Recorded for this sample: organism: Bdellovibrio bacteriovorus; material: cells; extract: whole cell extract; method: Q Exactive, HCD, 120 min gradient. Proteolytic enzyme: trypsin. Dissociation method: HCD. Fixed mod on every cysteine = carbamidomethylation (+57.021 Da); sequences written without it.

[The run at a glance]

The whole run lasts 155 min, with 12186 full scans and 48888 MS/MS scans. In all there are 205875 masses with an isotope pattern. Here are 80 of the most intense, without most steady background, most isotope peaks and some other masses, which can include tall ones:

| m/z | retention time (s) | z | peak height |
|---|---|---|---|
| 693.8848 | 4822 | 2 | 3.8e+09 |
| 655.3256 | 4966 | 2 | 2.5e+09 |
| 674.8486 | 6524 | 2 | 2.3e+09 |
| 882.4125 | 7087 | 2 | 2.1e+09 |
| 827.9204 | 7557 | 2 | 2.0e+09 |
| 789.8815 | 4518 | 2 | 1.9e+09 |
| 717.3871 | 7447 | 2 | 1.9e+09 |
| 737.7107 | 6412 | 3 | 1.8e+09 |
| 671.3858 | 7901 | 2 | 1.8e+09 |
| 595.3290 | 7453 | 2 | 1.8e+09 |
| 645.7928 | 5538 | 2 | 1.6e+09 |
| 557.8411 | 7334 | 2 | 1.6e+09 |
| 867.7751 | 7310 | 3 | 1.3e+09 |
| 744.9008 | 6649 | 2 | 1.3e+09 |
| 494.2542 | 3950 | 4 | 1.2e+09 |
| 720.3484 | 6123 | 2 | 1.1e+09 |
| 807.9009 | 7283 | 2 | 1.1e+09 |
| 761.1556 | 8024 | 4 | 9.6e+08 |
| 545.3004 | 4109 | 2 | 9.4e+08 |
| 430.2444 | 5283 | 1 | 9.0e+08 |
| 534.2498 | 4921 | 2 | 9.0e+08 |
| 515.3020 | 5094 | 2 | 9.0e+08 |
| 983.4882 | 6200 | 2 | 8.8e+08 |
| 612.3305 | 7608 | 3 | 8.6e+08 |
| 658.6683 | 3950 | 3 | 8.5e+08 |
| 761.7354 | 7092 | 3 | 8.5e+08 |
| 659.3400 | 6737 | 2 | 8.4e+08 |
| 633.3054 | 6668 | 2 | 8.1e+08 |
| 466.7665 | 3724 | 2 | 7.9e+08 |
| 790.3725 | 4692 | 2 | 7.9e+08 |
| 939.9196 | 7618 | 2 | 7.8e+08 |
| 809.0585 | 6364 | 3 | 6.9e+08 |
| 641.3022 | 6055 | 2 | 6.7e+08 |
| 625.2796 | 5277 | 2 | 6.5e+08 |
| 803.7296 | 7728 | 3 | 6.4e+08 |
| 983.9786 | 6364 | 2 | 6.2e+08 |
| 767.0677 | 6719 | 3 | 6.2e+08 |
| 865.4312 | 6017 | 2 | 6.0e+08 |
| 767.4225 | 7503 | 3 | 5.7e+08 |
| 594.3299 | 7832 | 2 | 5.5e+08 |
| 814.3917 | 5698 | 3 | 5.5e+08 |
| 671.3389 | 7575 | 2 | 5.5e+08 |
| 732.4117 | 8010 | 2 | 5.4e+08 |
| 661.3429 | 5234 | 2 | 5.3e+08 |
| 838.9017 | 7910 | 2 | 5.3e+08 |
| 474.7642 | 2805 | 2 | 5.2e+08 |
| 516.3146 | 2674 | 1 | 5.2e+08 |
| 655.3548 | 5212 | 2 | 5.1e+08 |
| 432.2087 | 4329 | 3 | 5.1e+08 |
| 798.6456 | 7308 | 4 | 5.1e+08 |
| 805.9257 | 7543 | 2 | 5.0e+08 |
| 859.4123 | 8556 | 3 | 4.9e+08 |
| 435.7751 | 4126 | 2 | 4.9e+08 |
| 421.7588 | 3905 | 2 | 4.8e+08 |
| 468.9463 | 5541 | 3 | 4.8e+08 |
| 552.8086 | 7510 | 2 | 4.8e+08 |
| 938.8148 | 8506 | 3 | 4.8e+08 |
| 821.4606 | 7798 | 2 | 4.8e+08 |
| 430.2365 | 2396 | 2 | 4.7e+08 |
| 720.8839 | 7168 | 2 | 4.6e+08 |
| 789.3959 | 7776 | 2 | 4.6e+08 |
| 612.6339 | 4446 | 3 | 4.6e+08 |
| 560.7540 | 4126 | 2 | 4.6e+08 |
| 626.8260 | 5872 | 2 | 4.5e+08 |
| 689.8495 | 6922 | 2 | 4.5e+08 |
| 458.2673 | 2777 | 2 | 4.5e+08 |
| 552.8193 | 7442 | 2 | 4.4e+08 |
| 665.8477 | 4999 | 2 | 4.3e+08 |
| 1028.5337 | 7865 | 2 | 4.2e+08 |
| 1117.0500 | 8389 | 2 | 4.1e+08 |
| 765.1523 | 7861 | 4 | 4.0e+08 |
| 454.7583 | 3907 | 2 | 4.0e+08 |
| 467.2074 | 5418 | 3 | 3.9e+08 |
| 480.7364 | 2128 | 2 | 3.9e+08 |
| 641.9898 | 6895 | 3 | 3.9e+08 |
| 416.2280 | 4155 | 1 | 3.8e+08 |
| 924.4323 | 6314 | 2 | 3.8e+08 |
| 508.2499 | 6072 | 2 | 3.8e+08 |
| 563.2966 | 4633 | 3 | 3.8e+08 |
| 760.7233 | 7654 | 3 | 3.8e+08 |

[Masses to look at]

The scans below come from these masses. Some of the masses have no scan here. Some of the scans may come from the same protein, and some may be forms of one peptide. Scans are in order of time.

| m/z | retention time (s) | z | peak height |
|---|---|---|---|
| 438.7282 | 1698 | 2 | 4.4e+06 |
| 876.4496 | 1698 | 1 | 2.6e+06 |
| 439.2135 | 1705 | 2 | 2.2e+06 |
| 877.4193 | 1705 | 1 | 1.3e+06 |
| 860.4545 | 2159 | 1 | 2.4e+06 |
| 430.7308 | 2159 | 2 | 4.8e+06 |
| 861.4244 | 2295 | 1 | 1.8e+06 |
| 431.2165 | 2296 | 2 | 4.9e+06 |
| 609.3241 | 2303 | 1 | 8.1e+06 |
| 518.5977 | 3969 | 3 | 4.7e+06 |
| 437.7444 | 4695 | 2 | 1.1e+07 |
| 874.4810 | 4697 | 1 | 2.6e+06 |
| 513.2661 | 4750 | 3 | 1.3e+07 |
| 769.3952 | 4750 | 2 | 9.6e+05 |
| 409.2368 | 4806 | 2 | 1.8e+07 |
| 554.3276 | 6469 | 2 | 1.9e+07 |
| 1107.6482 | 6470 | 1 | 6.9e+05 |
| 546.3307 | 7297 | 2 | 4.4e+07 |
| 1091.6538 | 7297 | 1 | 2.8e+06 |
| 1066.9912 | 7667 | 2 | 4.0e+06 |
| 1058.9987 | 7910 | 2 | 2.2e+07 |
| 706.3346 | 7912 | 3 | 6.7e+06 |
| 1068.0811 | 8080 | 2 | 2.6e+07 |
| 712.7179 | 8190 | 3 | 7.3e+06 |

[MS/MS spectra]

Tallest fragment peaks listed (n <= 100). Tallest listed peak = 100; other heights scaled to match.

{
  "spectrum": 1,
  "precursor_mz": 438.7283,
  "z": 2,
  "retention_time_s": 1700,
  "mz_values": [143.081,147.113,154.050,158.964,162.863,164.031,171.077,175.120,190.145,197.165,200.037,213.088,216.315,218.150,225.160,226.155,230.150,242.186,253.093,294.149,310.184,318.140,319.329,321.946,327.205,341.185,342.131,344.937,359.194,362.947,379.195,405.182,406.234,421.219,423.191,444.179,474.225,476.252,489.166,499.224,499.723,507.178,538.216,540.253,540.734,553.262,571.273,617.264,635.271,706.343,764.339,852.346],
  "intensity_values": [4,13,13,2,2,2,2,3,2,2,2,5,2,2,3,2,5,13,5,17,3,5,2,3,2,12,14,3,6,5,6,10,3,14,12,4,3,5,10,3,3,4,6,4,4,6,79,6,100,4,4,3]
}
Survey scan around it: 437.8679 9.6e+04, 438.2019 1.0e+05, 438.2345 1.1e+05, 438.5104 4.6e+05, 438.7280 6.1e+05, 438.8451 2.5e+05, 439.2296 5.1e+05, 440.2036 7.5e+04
Labelled peaks: 147.113: y1+ +K; 294.149: y2+ +M(ox); 423.191: y3+ +E; 538.216: y4+ +D; 635.271: y5+ +P; 318.140: y5++; 242.186: b2+ +LK; 230.150: y2-CH4SO+; 359.194: y3-CH4SO+; 405.182: y3-H2O+; 571.273: y5-CH4SO+; 617.264: y5-H2O+; 225.160: b2-NH3+; 213.088: int(PD); 226.155: int(KP); 341.185: int(KPD); 342.131: int(PDE); 489.166: int(PDEM(ox))
Suggested sequence: LKPDEM(ox)K (confidence 99%)
Protein: Dihydrolipoamide acetyltransferase component of pyruvate dehydrogenase complex (pdhC, Q6MPR6)

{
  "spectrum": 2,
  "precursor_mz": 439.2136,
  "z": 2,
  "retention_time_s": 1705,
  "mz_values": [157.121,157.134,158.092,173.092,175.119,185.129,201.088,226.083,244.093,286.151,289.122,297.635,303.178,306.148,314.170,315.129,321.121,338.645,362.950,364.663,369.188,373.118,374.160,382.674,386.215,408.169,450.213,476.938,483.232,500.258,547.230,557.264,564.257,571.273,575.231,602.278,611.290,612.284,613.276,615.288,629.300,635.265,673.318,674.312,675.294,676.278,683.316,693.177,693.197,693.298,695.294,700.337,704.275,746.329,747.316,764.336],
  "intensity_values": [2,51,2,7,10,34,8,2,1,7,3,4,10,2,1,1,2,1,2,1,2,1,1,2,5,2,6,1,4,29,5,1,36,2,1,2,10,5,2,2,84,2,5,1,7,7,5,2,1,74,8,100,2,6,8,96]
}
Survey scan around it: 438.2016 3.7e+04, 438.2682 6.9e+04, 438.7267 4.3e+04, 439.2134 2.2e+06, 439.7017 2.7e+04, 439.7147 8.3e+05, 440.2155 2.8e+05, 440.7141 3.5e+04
Labelled peaks: 175.119: y1+ +R; 303.178: y2+ +Q; 450.213: y3+ +M(ox); 564.257: y4+ +N; 693.298: y5+ +E; 764.336: y6+ +A; 382.674: y6++; 185.129: b2+ +IA; 314.170: b3+ +E; 158.092: y1-NH3+; 286.151: y2-NH3+; 386.215: y3-CH4SO+; 500.258: y4-CH4SO+; 547.230: y4-NH3+; 629.300: y5-CH4SO+; 675.294: y5-H2O+; 676.278: y5-NH3+; 700.337: y6-CH4SO+; 746.329: y6-H2O+; 747.316: y6-NH3+; 374.160: y6-NH3++; 157.134: a2+; 173.092: int(AE-CO); 201.088: int(AE); 226.083: int(EN-H2O); 244.093: int(EN); 315.129: int(AEN)
Suggested sequence: IAENM(ox)QR (confidence 99%)
Protein: Dihydrolipoamide acetyltransferase component of pyruvate dehydrogenase complex (pdhC, Q6MPR6)

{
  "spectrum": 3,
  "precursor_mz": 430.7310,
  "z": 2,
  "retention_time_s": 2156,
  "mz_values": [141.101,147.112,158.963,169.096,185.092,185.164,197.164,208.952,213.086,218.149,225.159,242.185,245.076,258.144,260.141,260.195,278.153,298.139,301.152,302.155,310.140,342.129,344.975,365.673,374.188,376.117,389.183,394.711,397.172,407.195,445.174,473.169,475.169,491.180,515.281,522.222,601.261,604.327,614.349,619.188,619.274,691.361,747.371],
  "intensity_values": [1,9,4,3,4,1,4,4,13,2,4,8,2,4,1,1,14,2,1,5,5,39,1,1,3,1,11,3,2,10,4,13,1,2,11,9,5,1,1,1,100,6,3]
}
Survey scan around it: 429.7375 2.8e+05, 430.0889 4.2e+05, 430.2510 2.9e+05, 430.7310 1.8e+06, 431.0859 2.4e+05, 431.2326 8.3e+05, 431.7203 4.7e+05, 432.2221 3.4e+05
Against scan 1, this peptide measures about 15.99 Da lighter. Recurring here: scan 1's b2+ and y1+. Moved by the same mass, divided by the ion's charge: that scan's y2+ to 278.153, y3+ to 407.195, y4+ to 522.222, y5+ to 619.274, y5++ to 310.140.
Labelled peaks: 147.112: y1+ +K; 278.153: y2+ +M; 407.195: y3+ +E; 522.222: y4+ +D; 619.274: y5+ +P; 310.140: y5++; 747.371: y6+ +K; 374.188: y6++; 242.185: b2+ +LK; 260.141: y2-H2O+; 389.183: y3-H2O+; 601.261: y5-H2O+; 365.673: y6-NH3++; 225.159: b2-NH3+; 185.092: int(PD-CO); 213.086: int(PD); 245.076: int(DE); 342.129: int(PDE); 376.117: int(DEM); 473.169: int(PDEM)
Suggested sequence: LKPDEMK (confidence 99%)
Protein: Dihydrolipoamide acetyltransferase component of pyruvate dehydrogenase complex (pdhC, Q6MPR6)

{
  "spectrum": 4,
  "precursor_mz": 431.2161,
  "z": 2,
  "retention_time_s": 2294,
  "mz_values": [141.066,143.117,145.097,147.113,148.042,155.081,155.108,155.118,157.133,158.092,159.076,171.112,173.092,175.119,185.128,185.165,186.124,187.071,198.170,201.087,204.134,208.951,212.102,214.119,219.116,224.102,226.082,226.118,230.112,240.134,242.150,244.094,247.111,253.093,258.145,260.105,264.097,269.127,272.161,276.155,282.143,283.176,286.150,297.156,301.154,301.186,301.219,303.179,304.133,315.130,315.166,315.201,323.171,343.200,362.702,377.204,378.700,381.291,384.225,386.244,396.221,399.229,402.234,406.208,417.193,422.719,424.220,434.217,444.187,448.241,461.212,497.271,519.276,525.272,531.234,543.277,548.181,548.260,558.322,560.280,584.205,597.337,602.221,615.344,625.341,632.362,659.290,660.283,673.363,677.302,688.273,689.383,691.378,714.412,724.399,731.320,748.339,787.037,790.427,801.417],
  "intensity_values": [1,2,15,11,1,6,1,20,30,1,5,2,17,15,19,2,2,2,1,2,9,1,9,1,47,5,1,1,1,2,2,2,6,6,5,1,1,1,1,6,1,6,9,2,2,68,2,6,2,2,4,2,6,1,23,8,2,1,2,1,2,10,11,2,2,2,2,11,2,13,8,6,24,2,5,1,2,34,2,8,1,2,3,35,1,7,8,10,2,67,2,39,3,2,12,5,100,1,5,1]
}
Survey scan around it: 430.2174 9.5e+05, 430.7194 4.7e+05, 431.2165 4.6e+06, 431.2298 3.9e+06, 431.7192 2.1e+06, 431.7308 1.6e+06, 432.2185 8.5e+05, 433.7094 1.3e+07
Compared with scan 2, this peptide measures about 16.00 Da lighter. Recurring here: scan 2's b2+, y1+ and y2+. Moved by the same mass: scan 2's y3+ to 434.217, y4+ to 548.260, y5+ to 677.302, y6+ to 748.339.
Labelled peaks: 175.119: y1+ +R; 303.179: y2+ +Q; 434.217: y3+ +M; 548.260: y4+ +N; 677.302: y5+ +E; 748.339: y6+ +A; 185.128: b2+ +IA; 158.092: y1-NH3+; 286.150: y2-NH3+; 417.193: y3-NH3+; 531.234: y4-NH3+; 659.290: y5-H2O+; 660.283: y5-NH3+; 731.320: y6-NH3+; 157.133: a2+; 315.130: int(AEN)
Suggested sequence: IAENMQR (confidence 99%)
Protein: Dihydrolipoamide acetyltransferase component of pyruvate dehydrogenase complex (pdhC, Q6MPR6)
Probable second peptide in the scan: ATGLAATEK [z=2] - 147.113: y1+; 173.092: b2+; 230.112: b3+; 276.155: y2+; 343.200: b4+; 377.204: y3+; 448.241: y4+; 519.276: y5+; 632.362: y6+; 689.383: y7+; 790.427: y8+

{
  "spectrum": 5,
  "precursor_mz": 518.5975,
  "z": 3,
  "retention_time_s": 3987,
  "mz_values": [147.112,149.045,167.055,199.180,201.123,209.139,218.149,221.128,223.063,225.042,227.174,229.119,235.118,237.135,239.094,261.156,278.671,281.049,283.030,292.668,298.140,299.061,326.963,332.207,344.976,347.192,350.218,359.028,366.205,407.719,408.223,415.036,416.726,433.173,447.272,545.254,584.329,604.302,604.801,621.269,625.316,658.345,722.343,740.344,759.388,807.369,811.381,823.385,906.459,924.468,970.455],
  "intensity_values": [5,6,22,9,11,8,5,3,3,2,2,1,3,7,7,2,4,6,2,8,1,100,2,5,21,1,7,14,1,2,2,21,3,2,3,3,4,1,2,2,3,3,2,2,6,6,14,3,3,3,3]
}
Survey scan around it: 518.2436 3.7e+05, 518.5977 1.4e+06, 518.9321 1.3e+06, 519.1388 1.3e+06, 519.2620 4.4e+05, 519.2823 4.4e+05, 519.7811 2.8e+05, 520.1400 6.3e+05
Labelled peaks: 147.112: y1+ +K; 218.149: y2+ +A; 347.192: y3+ +E; 722.343: y6+ +IM(ox)D; 823.385: y7+ +T; 970.455: y8+ +F; 237.135: b2+ +HV; 350.218: b3+ +I; 447.272: b4+ +P; 584.329: b5+ +H; 292.668: b5++; 366.205: b6++ +F; 416.726: b7++ +T; 604.302: b10++ +IM(ox)D; 201.123: y2-NH3+; 658.345: y6-CH4SO+; 759.388: y7-CH4SO+; 906.459: y8-CH4SO+; 545.254: y9-H2O++; 332.207: b3-H2O+; 407.719: b7-H2O++; 209.139: a2+
Suggested sequence: HVIPHFTIM(ox)DEAK (confidence 99%)
Protein: Dihydrolipoamide acetyltransferase component of pyruvate dehydrogenase complex (pdhC, Q6MPR6)
Probable second peptide in the scan: IIADTYVDK [z=2] - 227.174: b2+; 625.316: y5+; 740.344: y6+; 811.381: y7+; 924.468: y8+

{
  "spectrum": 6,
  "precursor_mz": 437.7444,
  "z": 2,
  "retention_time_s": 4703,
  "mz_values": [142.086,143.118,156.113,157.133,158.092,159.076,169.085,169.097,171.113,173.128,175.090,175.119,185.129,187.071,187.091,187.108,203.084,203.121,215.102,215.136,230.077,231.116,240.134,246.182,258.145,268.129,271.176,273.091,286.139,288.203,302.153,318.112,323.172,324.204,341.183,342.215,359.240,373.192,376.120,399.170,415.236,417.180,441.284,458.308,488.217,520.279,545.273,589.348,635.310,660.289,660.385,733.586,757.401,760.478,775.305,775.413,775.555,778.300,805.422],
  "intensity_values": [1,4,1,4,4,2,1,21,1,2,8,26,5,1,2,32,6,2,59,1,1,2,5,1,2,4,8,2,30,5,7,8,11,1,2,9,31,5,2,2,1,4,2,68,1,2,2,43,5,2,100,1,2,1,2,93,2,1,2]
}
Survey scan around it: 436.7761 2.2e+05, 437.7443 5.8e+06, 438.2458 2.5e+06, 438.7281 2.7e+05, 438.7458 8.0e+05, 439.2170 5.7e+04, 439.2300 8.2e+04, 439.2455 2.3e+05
Labelled peaks: 175.119: y1+ +R; 288.203: y2+ +L; 359.240: y3+ +A; 458.308: y4+ +V; 589.348: y5+ +M; 660.385: y6+ +A; 775.413: y7+ +D; 215.102: b2+ +VD; 286.139: b3+ +A; 417.180: b4+ +M; 158.092: y1-NH3+; 271.176: y2-NH3+; 342.215: y3-NH3+; 441.284: y4-NH3+; 757.401: y7-H2O+; 268.129: b3-H2O+; 399.170: b4-H2O+; 187.108: a2+; 258.145: a3+; 143.118: int(VA-CO); 157.133: int(AL-CO); 159.076: int(DA-CO); 171.113: int(VA); 175.090: int(AM-CO); 185.129: int(AL); 187.071: int(DA); 203.084: int(AM); 203.121: int(MV-CO); 231.116: int(MV); 302.153: int(AMV); 318.112: int(DAM); 373.192: int(AMVA); 415.236: int(MVAL)
Suggested sequence: VDAMVALR (confidence 99%)
Protein: Dihydrolipoamide acetyltransferase component of pyruvate dehydrogenase complex (pdhC, Q6MPR6)

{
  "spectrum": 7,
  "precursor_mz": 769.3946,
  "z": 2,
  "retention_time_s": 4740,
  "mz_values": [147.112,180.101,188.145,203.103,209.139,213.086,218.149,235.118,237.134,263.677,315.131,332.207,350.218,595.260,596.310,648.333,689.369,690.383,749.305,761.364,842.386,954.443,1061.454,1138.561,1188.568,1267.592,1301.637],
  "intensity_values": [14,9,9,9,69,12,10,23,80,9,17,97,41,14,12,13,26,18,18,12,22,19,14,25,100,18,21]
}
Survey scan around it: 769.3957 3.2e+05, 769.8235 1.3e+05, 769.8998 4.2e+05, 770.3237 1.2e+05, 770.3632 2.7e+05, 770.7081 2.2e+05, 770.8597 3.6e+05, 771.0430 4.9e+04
Against scan 5, the neutral mass is about 16.00 Da lighter. Shared peaks include scan 5's b2+, b3+, y1+ and y2+. Shifted by that mass, divided by the ion's charge: scan 5's b10++ to 596.310, y8+ to 954.443.
Labelled peaks: 147.112: y1+ +K; 218.149: y2+ +A; 954.443: y8+; 1188.568: y10+ +PH; 1301.637: y11+ +I; 237.134: b2+ +HV; 350.218: b3+ +I; 596.310: b10++; 332.207: b3-H2O+; 209.139: a2+; 235.118: int(PH)
Suggested sequence: HVIPHFTIMDEAK (confidence 99%)
Protein: Dihydrolipoamide acetyltransferase component of pyruvate dehydrogenase complex (pdhC, Q6MPR6)

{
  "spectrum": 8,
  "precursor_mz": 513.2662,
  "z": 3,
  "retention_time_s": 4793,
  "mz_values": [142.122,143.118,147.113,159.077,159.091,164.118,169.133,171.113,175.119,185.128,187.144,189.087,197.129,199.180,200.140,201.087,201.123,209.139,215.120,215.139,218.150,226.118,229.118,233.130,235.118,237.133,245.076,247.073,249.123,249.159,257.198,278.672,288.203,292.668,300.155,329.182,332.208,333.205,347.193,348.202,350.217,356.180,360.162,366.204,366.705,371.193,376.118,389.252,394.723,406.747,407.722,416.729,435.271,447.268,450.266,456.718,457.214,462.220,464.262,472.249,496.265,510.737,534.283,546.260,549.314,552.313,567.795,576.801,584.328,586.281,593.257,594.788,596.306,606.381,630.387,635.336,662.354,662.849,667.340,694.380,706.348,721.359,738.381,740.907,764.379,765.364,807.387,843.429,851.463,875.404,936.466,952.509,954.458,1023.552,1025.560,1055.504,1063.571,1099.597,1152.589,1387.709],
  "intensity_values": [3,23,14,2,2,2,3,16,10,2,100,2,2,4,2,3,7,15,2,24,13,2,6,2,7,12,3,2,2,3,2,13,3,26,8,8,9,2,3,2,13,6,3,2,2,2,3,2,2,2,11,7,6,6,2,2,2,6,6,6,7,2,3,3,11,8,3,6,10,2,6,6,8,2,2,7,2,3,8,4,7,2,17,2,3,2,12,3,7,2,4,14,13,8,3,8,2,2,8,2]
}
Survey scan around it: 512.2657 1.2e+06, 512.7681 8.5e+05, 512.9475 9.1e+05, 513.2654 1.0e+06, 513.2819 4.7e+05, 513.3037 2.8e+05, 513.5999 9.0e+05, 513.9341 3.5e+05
Same neutral mass as scan 7, in a different charge state. Shared peaks include scan 7's b2+, b3+, b10++, y1+, y2+ and y8+.
Labelled peaks: 147.113: y1+ +K; 218.150: y2+ +A; 347.193: y3+ +E; 462.220: y4+ +D; 593.257: y5+ +M; 706.348: y6+ +I; 807.387: y7+ +T; 954.458: y8+ +F; 546.260: y9++ +H; 594.788: y10++ +P; 237.133: b2+ +HV; 350.217: b3+ +I; 447.268: b4+ +P; 584.328: b5+ +H; 292.668: b5++; 366.204: b6++ +F; 416.729: b7++ +T; 596.306: b10++ +IMD; 200.140: y2-H2O+; 201.123: y2-NH3+; 329.182: y3-H2O+; 936.466: y8-H2O+; 586.281: y10-NH3++; 332.208: b3-H2O+; 407.722: b7-H2O++; 464.262: b8-H2O++; 209.139: a2+; 348.202: int(IPH); 376.118: int(MDE)
Suggested sequence: HVIPHFTIMDEAK (confidence 99%)
Protein: Dihydrolipoamide acetyltransferase component of pyruvate dehydrogenase complex (pdhC, Q6MPR6)
Probable second peptide in the scan: TIAVEATLADYNKK [z=3] - 215.139: b2+; 389.252: y3+; 552.313: y4+; 667.340: y5+; 738.381: y6+; 851.463: y7+; 952.509: y8+; 1152.589: y10+

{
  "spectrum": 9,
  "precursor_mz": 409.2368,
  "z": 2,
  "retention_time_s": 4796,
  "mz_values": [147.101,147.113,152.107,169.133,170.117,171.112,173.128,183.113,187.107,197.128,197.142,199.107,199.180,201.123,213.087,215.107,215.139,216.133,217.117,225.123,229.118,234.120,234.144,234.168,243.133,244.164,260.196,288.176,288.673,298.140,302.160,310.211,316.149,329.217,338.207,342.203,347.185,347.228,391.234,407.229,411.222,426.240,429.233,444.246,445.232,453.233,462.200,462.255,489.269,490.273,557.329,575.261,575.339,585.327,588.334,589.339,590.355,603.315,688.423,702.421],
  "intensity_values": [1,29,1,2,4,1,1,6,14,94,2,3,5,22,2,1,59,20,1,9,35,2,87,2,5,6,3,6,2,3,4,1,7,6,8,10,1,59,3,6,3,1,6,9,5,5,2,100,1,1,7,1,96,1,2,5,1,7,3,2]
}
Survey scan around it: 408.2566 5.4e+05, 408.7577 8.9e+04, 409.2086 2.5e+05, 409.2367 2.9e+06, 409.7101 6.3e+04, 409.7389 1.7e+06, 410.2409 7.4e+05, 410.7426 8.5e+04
Labelled peaks: 147.113: y1+ +K; 234.144: y2+ +S; 347.228: y3+ +L; 462.255: y4+ +D; 575.339: y5+ +I; 288.176: y5++; 688.423: y6+ +I; 243.133: b2+ +EI; 216.133: y2-H2O+; 217.117: y2-NH3+; 329.217: y3-H2O+; 444.246: y4-H2O+; 445.232: y4-NH3+; 557.329: y5-H2O+; 225.123: b2-H2O+; 338.207: b3-H2O+; 453.233: b4-H2O+; 215.139: a2+; 173.128: int(LS-CO); 183.113: int(LS-H2O); 201.123: int(LS); 229.118: int(ID); 298.140: int(DLS-H2O); 316.149: int(DLS); 342.203: int(IID); 429.233: int(IDLS)
Suggested sequence: EIIDLSK (confidence 50%); or EILDLSK (confidence 50%)
Mass alone cannot separate the I and L versions.
Protein: Dihydrolipoamide acetyltransferase component of pyruvate dehydrogenase complex (pdhC, Q6MPR6)

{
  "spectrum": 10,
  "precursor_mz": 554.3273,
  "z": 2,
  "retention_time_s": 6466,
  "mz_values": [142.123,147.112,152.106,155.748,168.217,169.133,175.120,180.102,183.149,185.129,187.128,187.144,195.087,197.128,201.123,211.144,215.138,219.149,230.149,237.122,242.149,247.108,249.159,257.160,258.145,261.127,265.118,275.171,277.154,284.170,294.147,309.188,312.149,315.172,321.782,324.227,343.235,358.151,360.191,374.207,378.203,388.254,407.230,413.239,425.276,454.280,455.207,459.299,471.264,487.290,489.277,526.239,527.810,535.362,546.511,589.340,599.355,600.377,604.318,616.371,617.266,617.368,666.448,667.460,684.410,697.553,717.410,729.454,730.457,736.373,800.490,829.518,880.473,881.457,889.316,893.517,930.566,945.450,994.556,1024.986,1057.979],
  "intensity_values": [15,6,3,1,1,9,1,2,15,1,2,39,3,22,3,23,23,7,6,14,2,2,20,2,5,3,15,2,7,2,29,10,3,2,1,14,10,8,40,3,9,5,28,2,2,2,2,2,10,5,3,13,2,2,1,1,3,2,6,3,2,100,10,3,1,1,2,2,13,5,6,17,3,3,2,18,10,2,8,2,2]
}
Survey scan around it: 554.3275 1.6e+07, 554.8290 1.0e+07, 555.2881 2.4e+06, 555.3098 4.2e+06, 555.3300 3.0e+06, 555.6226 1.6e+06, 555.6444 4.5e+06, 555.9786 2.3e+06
Labelled peaks: 147.112: y1+ +K; 294.147: y2+ +M(ox); 407.230: y3+ +I; 617.368: y5+ +PI; 309.188: y5++; 730.457: y6+ +L; 893.517: y7+ +Y; 994.556: y8+ +T; 215.138: b2+ +IT; 378.203: b3+ +Y; 230.149: y2-CH4SO+; 343.235: y3-CH4SO+; 829.518: y7-CH4SO+; 930.566: y8-CH4SO+; 489.277: y8-NH3++; 197.128: b2-H2O+; 360.191: b3-H2O+; 187.144: a2+; 183.149: int(LP-CO); 211.144: int(LP); 237.122: int(TY-CO); 247.108: int(TY-H2O); 249.159: int(YL-CO); 261.127: int(IM(ox)); 265.118: int(TY); 277.154: int(YL); 324.227: int(LPI); 374.207: int(YLP); 471.264: int(PIIM(ox)); 487.290: int(YLPI)
Suggested sequence: ITYLPIIM(ox)K (confidence 99%)
Protein: Dihydrolipoamide acetyltransferase component of pyruvate dehydrogenase complex (pdhC, Q6MPR6)
Probable second peptide in the scan: GHYPAPLQALEVIQK [z=3] - 195.087: b2+; 275.171: y2+; 358.151: b3+; 388.254: y3+; 526.239: b5+; 729.454: y6+; 736.373: b7+; 800.490: y7+

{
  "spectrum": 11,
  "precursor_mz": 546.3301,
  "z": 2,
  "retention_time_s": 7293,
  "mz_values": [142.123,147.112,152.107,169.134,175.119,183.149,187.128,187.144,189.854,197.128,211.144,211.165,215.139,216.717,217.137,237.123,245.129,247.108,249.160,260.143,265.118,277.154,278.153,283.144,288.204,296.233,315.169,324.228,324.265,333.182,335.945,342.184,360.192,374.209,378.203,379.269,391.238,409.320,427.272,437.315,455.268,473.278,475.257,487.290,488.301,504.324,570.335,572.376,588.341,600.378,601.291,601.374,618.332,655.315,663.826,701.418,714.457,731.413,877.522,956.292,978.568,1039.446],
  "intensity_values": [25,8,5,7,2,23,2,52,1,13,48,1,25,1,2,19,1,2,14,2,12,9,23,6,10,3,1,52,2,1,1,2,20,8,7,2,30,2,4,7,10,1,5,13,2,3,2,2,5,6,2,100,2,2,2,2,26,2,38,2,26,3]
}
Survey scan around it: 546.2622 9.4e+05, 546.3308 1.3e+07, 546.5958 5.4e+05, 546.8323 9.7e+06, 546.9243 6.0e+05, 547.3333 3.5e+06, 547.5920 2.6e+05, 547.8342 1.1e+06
Relative to scan 10, the neutral mass is about 15.99 Da lighter. Recurring here: scan 10's b2+, b3+ and y1+. Moved by the same mass: that scan's y2+ to 278.153, y3+ to 391.238, y5+ to 601.374, y6+ to 714.457, y7+ to 877.522.
Labelled peaks: 147.112: y1+ +K; 278.153: y2+ +M; 391.238: y3+ +I; 504.324: y4+ +I; 601.374: y5+ +P; 714.457: y6+ +L; 877.522: y7+ +Y; 978.568: y8+ +T; 215.139: b2+ +IT; 378.203: b3+ +Y; 588.341: b5+ +LP; 701.418: b6+ +I; 260.143: y2-H2O+; 374.209: y3-NH3+; 487.290: y4-NH3+; 197.128: b2-H2O+; 360.192: b3-H2O+; 473.278: b4-H2O+; 187.144: a2+; 183.149: int(LP-CO); 211.144: int(LP); 237.123: int(TY-CO); 247.108: int(TY-H2O); 249.160: int(YL-CO); 265.118: int(TY); 277.154: int(YL); 324.228: int(LPI); 437.315: int(LPII); 455.268: int(PIIM); 475.257: int(TYLP)
Suggested sequence: ITYLPIIMK (confidence 99%)
Protein: Dihydrolipoamide acetyltransferase component of pyruvate dehydrogenase complex (pdhC, Q6MPR6)

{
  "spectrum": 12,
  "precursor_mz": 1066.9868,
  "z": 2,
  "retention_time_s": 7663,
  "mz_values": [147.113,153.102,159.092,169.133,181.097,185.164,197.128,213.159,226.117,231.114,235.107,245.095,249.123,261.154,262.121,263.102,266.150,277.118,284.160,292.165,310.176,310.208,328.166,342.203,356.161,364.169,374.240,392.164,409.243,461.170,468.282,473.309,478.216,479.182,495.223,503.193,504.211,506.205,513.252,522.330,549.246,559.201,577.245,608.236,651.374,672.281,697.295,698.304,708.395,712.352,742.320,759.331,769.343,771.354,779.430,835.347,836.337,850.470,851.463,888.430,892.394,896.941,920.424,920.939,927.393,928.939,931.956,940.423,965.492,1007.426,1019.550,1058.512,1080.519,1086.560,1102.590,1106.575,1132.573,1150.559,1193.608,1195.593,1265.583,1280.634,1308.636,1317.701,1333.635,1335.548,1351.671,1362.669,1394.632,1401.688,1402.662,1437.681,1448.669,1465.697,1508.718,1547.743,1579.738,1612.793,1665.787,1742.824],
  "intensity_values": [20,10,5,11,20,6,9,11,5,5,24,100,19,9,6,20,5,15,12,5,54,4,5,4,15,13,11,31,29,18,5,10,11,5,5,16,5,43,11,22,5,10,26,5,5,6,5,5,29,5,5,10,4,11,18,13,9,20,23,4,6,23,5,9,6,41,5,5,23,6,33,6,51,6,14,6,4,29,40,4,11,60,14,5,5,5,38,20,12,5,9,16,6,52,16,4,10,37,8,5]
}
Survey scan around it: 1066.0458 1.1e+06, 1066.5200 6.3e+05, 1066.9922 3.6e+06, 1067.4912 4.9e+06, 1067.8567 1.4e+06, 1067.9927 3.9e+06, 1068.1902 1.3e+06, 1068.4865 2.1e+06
Labelled peaks: 147.113: y1+ +K; 310.176: y2+ +Y; 409.243: y3+ +V; 522.330: y4+ +I; 651.374: y5+ +E; 708.395: y6+ +G; 779.430: y7+ +A; 850.470: y8+ +A; 965.492: y9+ +D; 1080.519: y10+ +D; 1193.608: y11+ +I; 1280.634: y12+ +S; 1351.671: y13+ +A; 1612.793: y15+ +FN; 928.939: y17++ +PM(ox); 277.118: b2+ +EF; 292.165: y2-H2O+; 896.941: y17-CH4SO++; 920.424: y17-NH3++; 356.161: b3-H2O+; 503.193: b4-H2O+; 835.347: b7-H2O+; 836.337: b7-NH3+; 249.123: a2+; 185.164: int(IV-CO); 213.159: int(IV); 245.095: int(PM(ox)); 342.203: int(EIV); 392.164: int(FPM(ox)); 506.205: int(PM(ox)FN); 577.245: int(PM(ox)FNA)
Suggested sequence: EFPM(ox)FNASIDDAAGEIVYK (confidence 60%); or EFPM(ox)FNASIDDAAGELVYK (confidence 30%)
Mass alone cannot separate the I and L versions.
Protein: Dihydrolipoamide acetyltransferase component of pyruvate dehydrogenase complex (pdhC, Q6MPR6)

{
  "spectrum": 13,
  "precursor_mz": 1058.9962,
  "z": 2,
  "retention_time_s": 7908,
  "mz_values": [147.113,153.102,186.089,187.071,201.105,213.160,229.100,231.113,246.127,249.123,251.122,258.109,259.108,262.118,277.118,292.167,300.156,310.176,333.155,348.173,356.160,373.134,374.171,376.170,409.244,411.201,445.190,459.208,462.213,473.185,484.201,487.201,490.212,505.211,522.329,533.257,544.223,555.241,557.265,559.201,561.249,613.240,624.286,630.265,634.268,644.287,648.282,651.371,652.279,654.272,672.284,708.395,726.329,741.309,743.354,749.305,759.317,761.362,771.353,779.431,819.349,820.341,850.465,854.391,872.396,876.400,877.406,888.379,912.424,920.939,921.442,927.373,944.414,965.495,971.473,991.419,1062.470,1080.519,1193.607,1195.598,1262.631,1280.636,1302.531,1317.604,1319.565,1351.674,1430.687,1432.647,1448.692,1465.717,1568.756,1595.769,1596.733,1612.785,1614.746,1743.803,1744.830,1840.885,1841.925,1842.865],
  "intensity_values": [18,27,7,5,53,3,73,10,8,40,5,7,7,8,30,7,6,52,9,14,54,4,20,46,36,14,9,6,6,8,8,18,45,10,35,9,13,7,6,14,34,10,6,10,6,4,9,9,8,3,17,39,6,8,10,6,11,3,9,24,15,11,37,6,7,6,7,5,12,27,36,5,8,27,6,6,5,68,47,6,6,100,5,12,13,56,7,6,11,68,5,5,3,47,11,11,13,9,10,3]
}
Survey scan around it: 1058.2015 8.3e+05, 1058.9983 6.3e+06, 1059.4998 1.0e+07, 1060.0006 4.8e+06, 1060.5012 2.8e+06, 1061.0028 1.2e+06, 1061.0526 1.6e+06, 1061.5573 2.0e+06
Labelled peaks: 147.113: y1+ +K; 310.176: y2+ +Y; 409.244: y3+ +V; 522.329: y4+ +L; 651.371: y5+ +E; 708.395: y6+ +G; 779.431: y7+ +A; 850.465: y8+ +A; 965.495: y9+ +D; 1080.519: y10+ +D; 1193.607: y11+ +I; 1280.636: y12+ +S; 1351.674: y13+ +A; 1465.717: y14+ +N; 1612.785: y15+ +F; 1840.885: y17+ +PM; 920.939: y17++; 277.118: b2+ +EF; 374.171: b3+ +P; 505.211: b4+ +M; 652.279: b5+ +F; 292.167: y2-H2O+; 1262.631: y12-H2O+; 1448.692: y14-NH3+; 1595.769: y15-NH3+; 912.424: y17-NH3++; 259.108: b2-H2O+; 356.160: b3-H2O+; 487.201: b4-H2O+; 634.268: b5-H2O+; 819.349: b7-H2O+; 249.123: a2+; 624.286: a5+; 186.089: int(NA); 187.071: int(DA); 201.105: int(PM-CO); 213.160: int(LV); 229.100: int(PM); 258.109: int(DAA); 262.118: int(FN); 300.156: int(GEL); 333.155: int(FNA); 373.134: int(DDAA); 376.170: int(FPM); 490.212: int(PMFN); 561.249: int(PMFNA); 648.282: int(PMFNAS); 921.442: y17++ isotope
Suggested sequence: EFPMFNASIDDAAGELVYK (confidence 50%); or EFPMFNASIDDAAGEIVYK (confidence 50%)
Mass alone cannot separate the I and L versions.
Protein: Dihydrolipoamide acetyltransferase component of pyruvate dehydrogenase complex (pdhC, Q6MPR6)

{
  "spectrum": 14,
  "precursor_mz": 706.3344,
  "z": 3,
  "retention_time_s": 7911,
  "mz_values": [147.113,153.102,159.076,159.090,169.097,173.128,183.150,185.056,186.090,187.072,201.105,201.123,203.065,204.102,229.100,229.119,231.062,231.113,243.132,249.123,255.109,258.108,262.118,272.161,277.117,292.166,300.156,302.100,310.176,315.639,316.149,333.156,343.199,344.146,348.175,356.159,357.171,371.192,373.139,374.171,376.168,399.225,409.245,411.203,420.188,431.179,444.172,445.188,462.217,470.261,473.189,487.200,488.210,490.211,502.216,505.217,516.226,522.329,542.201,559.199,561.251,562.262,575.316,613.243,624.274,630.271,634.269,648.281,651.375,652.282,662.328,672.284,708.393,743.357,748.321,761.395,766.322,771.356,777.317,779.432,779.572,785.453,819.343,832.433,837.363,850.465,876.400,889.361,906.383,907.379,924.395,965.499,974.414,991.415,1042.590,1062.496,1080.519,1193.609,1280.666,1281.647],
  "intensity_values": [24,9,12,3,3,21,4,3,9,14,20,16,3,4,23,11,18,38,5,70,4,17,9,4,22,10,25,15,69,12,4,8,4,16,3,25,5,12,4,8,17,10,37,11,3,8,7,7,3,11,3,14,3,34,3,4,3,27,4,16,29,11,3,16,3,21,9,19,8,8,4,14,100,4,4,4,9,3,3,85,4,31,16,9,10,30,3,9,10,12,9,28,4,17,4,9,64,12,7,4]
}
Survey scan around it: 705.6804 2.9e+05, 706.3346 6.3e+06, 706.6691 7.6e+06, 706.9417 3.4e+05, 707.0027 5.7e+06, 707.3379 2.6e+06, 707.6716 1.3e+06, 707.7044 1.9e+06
Labelled peaks: 147.113: y1+ +K; 310.176: y2+ +Y; 409.245: y3+ +V; 522.329: y4+ +L; 651.375: y5+ +E; 708.393: y6+ +G; 779.432: y7+ +A; 850.465: y8+ +A; 965.499: y9+ +D; 1080.519: y10+ +D; 1193.609: y11+ +I; 277.117: b2+ +EF; 374.171: b3+ +P; 505.217: b4+ +M; 652.282: b5+ +F; 766.322: b6+ +N; 837.363: b7+ +A; 924.395: b8+ +S; 292.166: y2-H2O+; 1062.496: y10-H2O+; 356.159: b3-H2O+; 487.200: b4-H2O+; 634.269: b5-H2O+; 748.321: b6-H2O+; 819.343: b7-H2O+; 906.383: b8-H2O+; 907.379: b8-NH3+; 249.123: a2+; 159.076: int(AS); 173.128: int(SI-CO); 187.072: int(DA); 201.105: int(PM-CO); 201.123: int(SI); 203.065: int(DD-CO); 229.100: int(PM); 229.119: int(ID); 231.062: int(DD); 243.132: int(EL); 258.108: int(DAA); 262.118: int(FN); 272.161: int(ASI); 300.156: int(GEL); 302.100: int(DDA); 316.149: int(SID); 333.156: int(FNA); 344.146: int(IDD); 371.192: int(AGEL); 376.168: int(FPM); 399.225: int(GELV); 420.188: int(FNAS); 431.179: int(SIDD); 490.211: int(PMFN); 561.251: int(PMFNA); 648.281: int(PMFNAS)
Suggested sequence: EFPMFNASIDDAAGELVYK (confidence 50%); or EFPMFNASIDDAAGEIVYK (confidence 50%)
Mass alone cannot separate the I and L versions.
Protein: Dihydrolipoamide acetyltransferase component of pyruvate dehydrogenase complex (pdhC, Q6MPR6)

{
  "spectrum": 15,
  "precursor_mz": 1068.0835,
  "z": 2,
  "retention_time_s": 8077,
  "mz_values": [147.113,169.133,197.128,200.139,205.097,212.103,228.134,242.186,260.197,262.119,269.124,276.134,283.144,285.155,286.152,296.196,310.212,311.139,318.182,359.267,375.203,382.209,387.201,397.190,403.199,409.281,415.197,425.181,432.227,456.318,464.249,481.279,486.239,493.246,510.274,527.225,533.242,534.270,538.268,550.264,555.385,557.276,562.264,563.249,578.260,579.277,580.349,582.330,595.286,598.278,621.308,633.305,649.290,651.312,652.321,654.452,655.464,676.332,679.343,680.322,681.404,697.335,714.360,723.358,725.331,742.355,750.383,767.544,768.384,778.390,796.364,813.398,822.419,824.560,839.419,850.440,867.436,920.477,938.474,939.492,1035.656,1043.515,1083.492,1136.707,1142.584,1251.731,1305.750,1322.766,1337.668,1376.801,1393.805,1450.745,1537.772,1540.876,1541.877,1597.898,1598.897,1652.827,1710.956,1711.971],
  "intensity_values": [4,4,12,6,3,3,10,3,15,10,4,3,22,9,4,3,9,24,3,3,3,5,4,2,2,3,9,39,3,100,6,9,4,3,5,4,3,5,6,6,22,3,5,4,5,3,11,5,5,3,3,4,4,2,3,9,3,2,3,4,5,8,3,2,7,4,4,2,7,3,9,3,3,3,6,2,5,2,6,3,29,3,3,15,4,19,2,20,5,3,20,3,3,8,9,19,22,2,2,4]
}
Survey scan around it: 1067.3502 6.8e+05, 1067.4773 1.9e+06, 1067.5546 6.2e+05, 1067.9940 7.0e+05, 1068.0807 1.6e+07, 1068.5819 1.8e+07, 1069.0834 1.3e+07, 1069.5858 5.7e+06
Labelled peaks: 147.113: y1+ +K; 260.197: y2+ +I; 359.267: y3+ +V; 456.318: y4+ +P; 555.385: y5+ +V; 654.452: y6+ +V; 767.544: y7+ +L; 824.560: y8+ +G; 1035.656: y10+ +PN; 1136.707: y11+ +T; 1251.731: y12+ +D; 1322.766: y13+ +A; 1393.805: y14+ +A; 1540.876: y15+ +F; 1597.898: y16+ +G; 311.139: b2+ +YF; 425.181: b3+ +N; 538.268: b4+ +I; 595.286: b5+ +G; 742.355: b6+ +F; 813.398: b7+ +A; 242.186: y2-H2O+; 1305.750: y13-NH3+; 578.260: b5-NH3+; 725.331: b6-NH3+; 796.364: b7-NH3+; 283.144: a2+; 397.190: a3+; 510.274: a4+; 714.360: a6+; 169.133: int(VP-CO); 197.128: int(VP); 200.139: int(NI-CO); 205.097: int(GF); 212.103: int(PN); 228.134: int(NI); 262.119: int(FN); 269.124: int(PNG); 276.134: int(GFA); 285.155: int(NIG); 296.196: int(VVP); 310.212: int(PVI); 318.182: int(IGF); 375.203: int(FNI); 382.209: int(PNGL); 409.281: int(LVVP); 432.227: int(FNIG); 481.279: int(PNGLV); 580.349: int(PNGLVV); 1541.877: y15+ isotope; 1598.897: y16+ isotope
Suggested sequence: YFNIGFAADTPNGLVVPVIK (confidence 50%); or YFNLGFAADTPNGLVVPVIK (confidence 50%)
Mass alone cannot separate the I and L versions.
Protein: Dihydrolipoamide acetyltransferase component of pyruvate dehydrogenase complex (pdhC, Q6MPR6)

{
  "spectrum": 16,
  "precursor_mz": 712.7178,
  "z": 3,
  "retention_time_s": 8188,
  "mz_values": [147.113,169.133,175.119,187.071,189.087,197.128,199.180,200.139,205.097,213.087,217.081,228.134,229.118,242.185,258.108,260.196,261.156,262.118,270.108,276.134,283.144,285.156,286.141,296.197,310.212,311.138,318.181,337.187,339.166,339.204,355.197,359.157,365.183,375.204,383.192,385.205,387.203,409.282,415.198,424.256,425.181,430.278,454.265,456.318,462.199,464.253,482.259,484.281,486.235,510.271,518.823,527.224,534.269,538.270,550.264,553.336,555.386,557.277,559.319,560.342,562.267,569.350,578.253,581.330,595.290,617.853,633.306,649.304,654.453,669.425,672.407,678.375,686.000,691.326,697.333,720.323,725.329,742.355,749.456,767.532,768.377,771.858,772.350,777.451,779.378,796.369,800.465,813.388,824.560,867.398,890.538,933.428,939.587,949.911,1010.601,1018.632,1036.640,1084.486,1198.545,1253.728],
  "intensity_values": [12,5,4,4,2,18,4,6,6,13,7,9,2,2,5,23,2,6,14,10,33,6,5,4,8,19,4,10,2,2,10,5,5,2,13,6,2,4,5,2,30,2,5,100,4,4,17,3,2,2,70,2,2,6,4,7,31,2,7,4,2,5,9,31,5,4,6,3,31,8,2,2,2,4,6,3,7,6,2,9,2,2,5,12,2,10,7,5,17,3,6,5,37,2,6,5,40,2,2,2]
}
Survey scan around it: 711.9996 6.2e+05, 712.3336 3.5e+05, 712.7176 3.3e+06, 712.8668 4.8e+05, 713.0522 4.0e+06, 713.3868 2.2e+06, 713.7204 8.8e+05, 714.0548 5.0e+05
Labelled peaks: 147.113: y1+ +K; 260.196: y2+ +I; 456.318: y4+ +PV; 555.386: y5+ +V; 654.453: y6+ +V; 767.532: y7+ +L; 824.560: y8+ +G; 939.587: y9+ +N(deam); 1036.640: y10+ +P; 518.823: y10++; 569.350: y11++ +T; 311.138: b2+ +YF; 425.181: b3+ +N; 538.270: b4+ +L; 595.290: b5+ +G; 742.355: b6+ +F; 813.388: b7+ +A; 242.185: y2-H2O+; 560.342: y11-H2O++; 617.853: y12-H2O++; 725.329: b6-NH3+; 796.369: b7-NH3+; 867.398: b8-NH3+; 283.144: a2+; 510.271: a4+; 169.133: int(VP-CO); 187.071: int(AD); 189.087: int(DT-CO); 197.128: int(VP); 200.139: int(NL-CO); 205.097: int(GF); 213.087: int(PN(deam)); 217.081: int(DT); 228.134: int(NL); 258.108: int(AAD); 262.118: int(FN); 270.108: int(PN(deam)G); 276.134: int(GFA); 285.156: int(NLG); 286.141: int(N(deam)GL); 296.197: int(VVP); 310.212: int(PVI); 318.181: int(LGF); 359.157: int(AADT); 375.204: int(FNL); 383.192: int(PN(deam)GL); 385.205: int(N(deam)GLV); 409.282: int(LVVP); 482.259: int(PN(deam)GLV); 581.330: int(PN(deam)GLVV)
Suggested sequence: YFNLGFAADTPN(deam)GLVVPVIK (confidence 65%); or YFNIGFAADTPN(deam)GLVVPVIK (confidence 30%)
Mass alone cannot separate the I and L versions.
Protein: Dihydrolipoamide acetyltransferase component of pyruvate dehydrogenase complex (pdhC, Q6MPR6)

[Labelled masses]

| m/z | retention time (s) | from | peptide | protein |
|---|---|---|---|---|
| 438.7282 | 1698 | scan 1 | LKPDEM(ox)K | pdhC |
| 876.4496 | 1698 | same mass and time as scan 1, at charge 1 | LKPDEM(ox)K | pdhC |
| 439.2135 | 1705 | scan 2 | IAENM(ox)QR | pdhC |
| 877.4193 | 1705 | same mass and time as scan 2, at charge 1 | IAENM(ox)QR | pdhC |
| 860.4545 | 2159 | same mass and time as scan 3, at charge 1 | LKPDEMK | pdhC |
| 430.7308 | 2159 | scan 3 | LKPDEMK | pdhC |
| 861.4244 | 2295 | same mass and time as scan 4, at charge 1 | IAENMQR | pdhC |
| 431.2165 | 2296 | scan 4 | IAENMQR | pdhC |
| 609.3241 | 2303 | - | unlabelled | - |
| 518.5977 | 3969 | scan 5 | HVIPHFTIM(ox)DEAK | pdhC |
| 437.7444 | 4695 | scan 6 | VDAMVALR | pdhC |
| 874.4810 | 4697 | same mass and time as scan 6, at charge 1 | VDAMVALR | pdhC |
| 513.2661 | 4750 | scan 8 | HVIPHFTIMDEAK | pdhC |
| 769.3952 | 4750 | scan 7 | HVIPHFTIMDEAK | pdhC |
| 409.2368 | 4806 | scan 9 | EIIDLSK (I or L uncertain) | pdhC |
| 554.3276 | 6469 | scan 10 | ITYLPIIM(ox)K | pdhC |
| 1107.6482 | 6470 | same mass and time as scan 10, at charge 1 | ITYLPIIM(ox)K | pdhC |
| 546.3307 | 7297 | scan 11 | ITYLPIIMK | pdhC |
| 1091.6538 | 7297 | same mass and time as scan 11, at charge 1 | ITYLPIIMK | pdhC |
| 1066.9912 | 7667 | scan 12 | EFPM(ox)FNASIDDAAGEIVYK (I or L uncertain) | pdhC |
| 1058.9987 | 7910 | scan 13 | EFPMFNASIDDAAGELVYK (I or L uncertain) | pdhC |
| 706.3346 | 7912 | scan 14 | EFPMFNASIDDAAGELVYK (I or L uncertain) | pdhC |
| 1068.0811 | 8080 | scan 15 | YFNIGFAADTPNGLVVPVIK (I or L uncertain) | pdhC |
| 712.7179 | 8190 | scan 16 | YFNLGFAADTPN(deam)GLVVPVIK (I or L uncertain) | pdhC |

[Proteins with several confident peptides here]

- Scans 1, 2, 3, 4, 5, 6, 7, 8, 9, 10, 11, 12, 13, 14, 15 and 16: 10 peptides of Dihydrolipoamide acetyltransferase component of pyruvate dehydrogenase complex (pdhC, Q6MPR6). These scans cover residues 324-330, 333-353, 367-375, 383-401, 403-422, 435-441 and 448-454 of its 543 residues.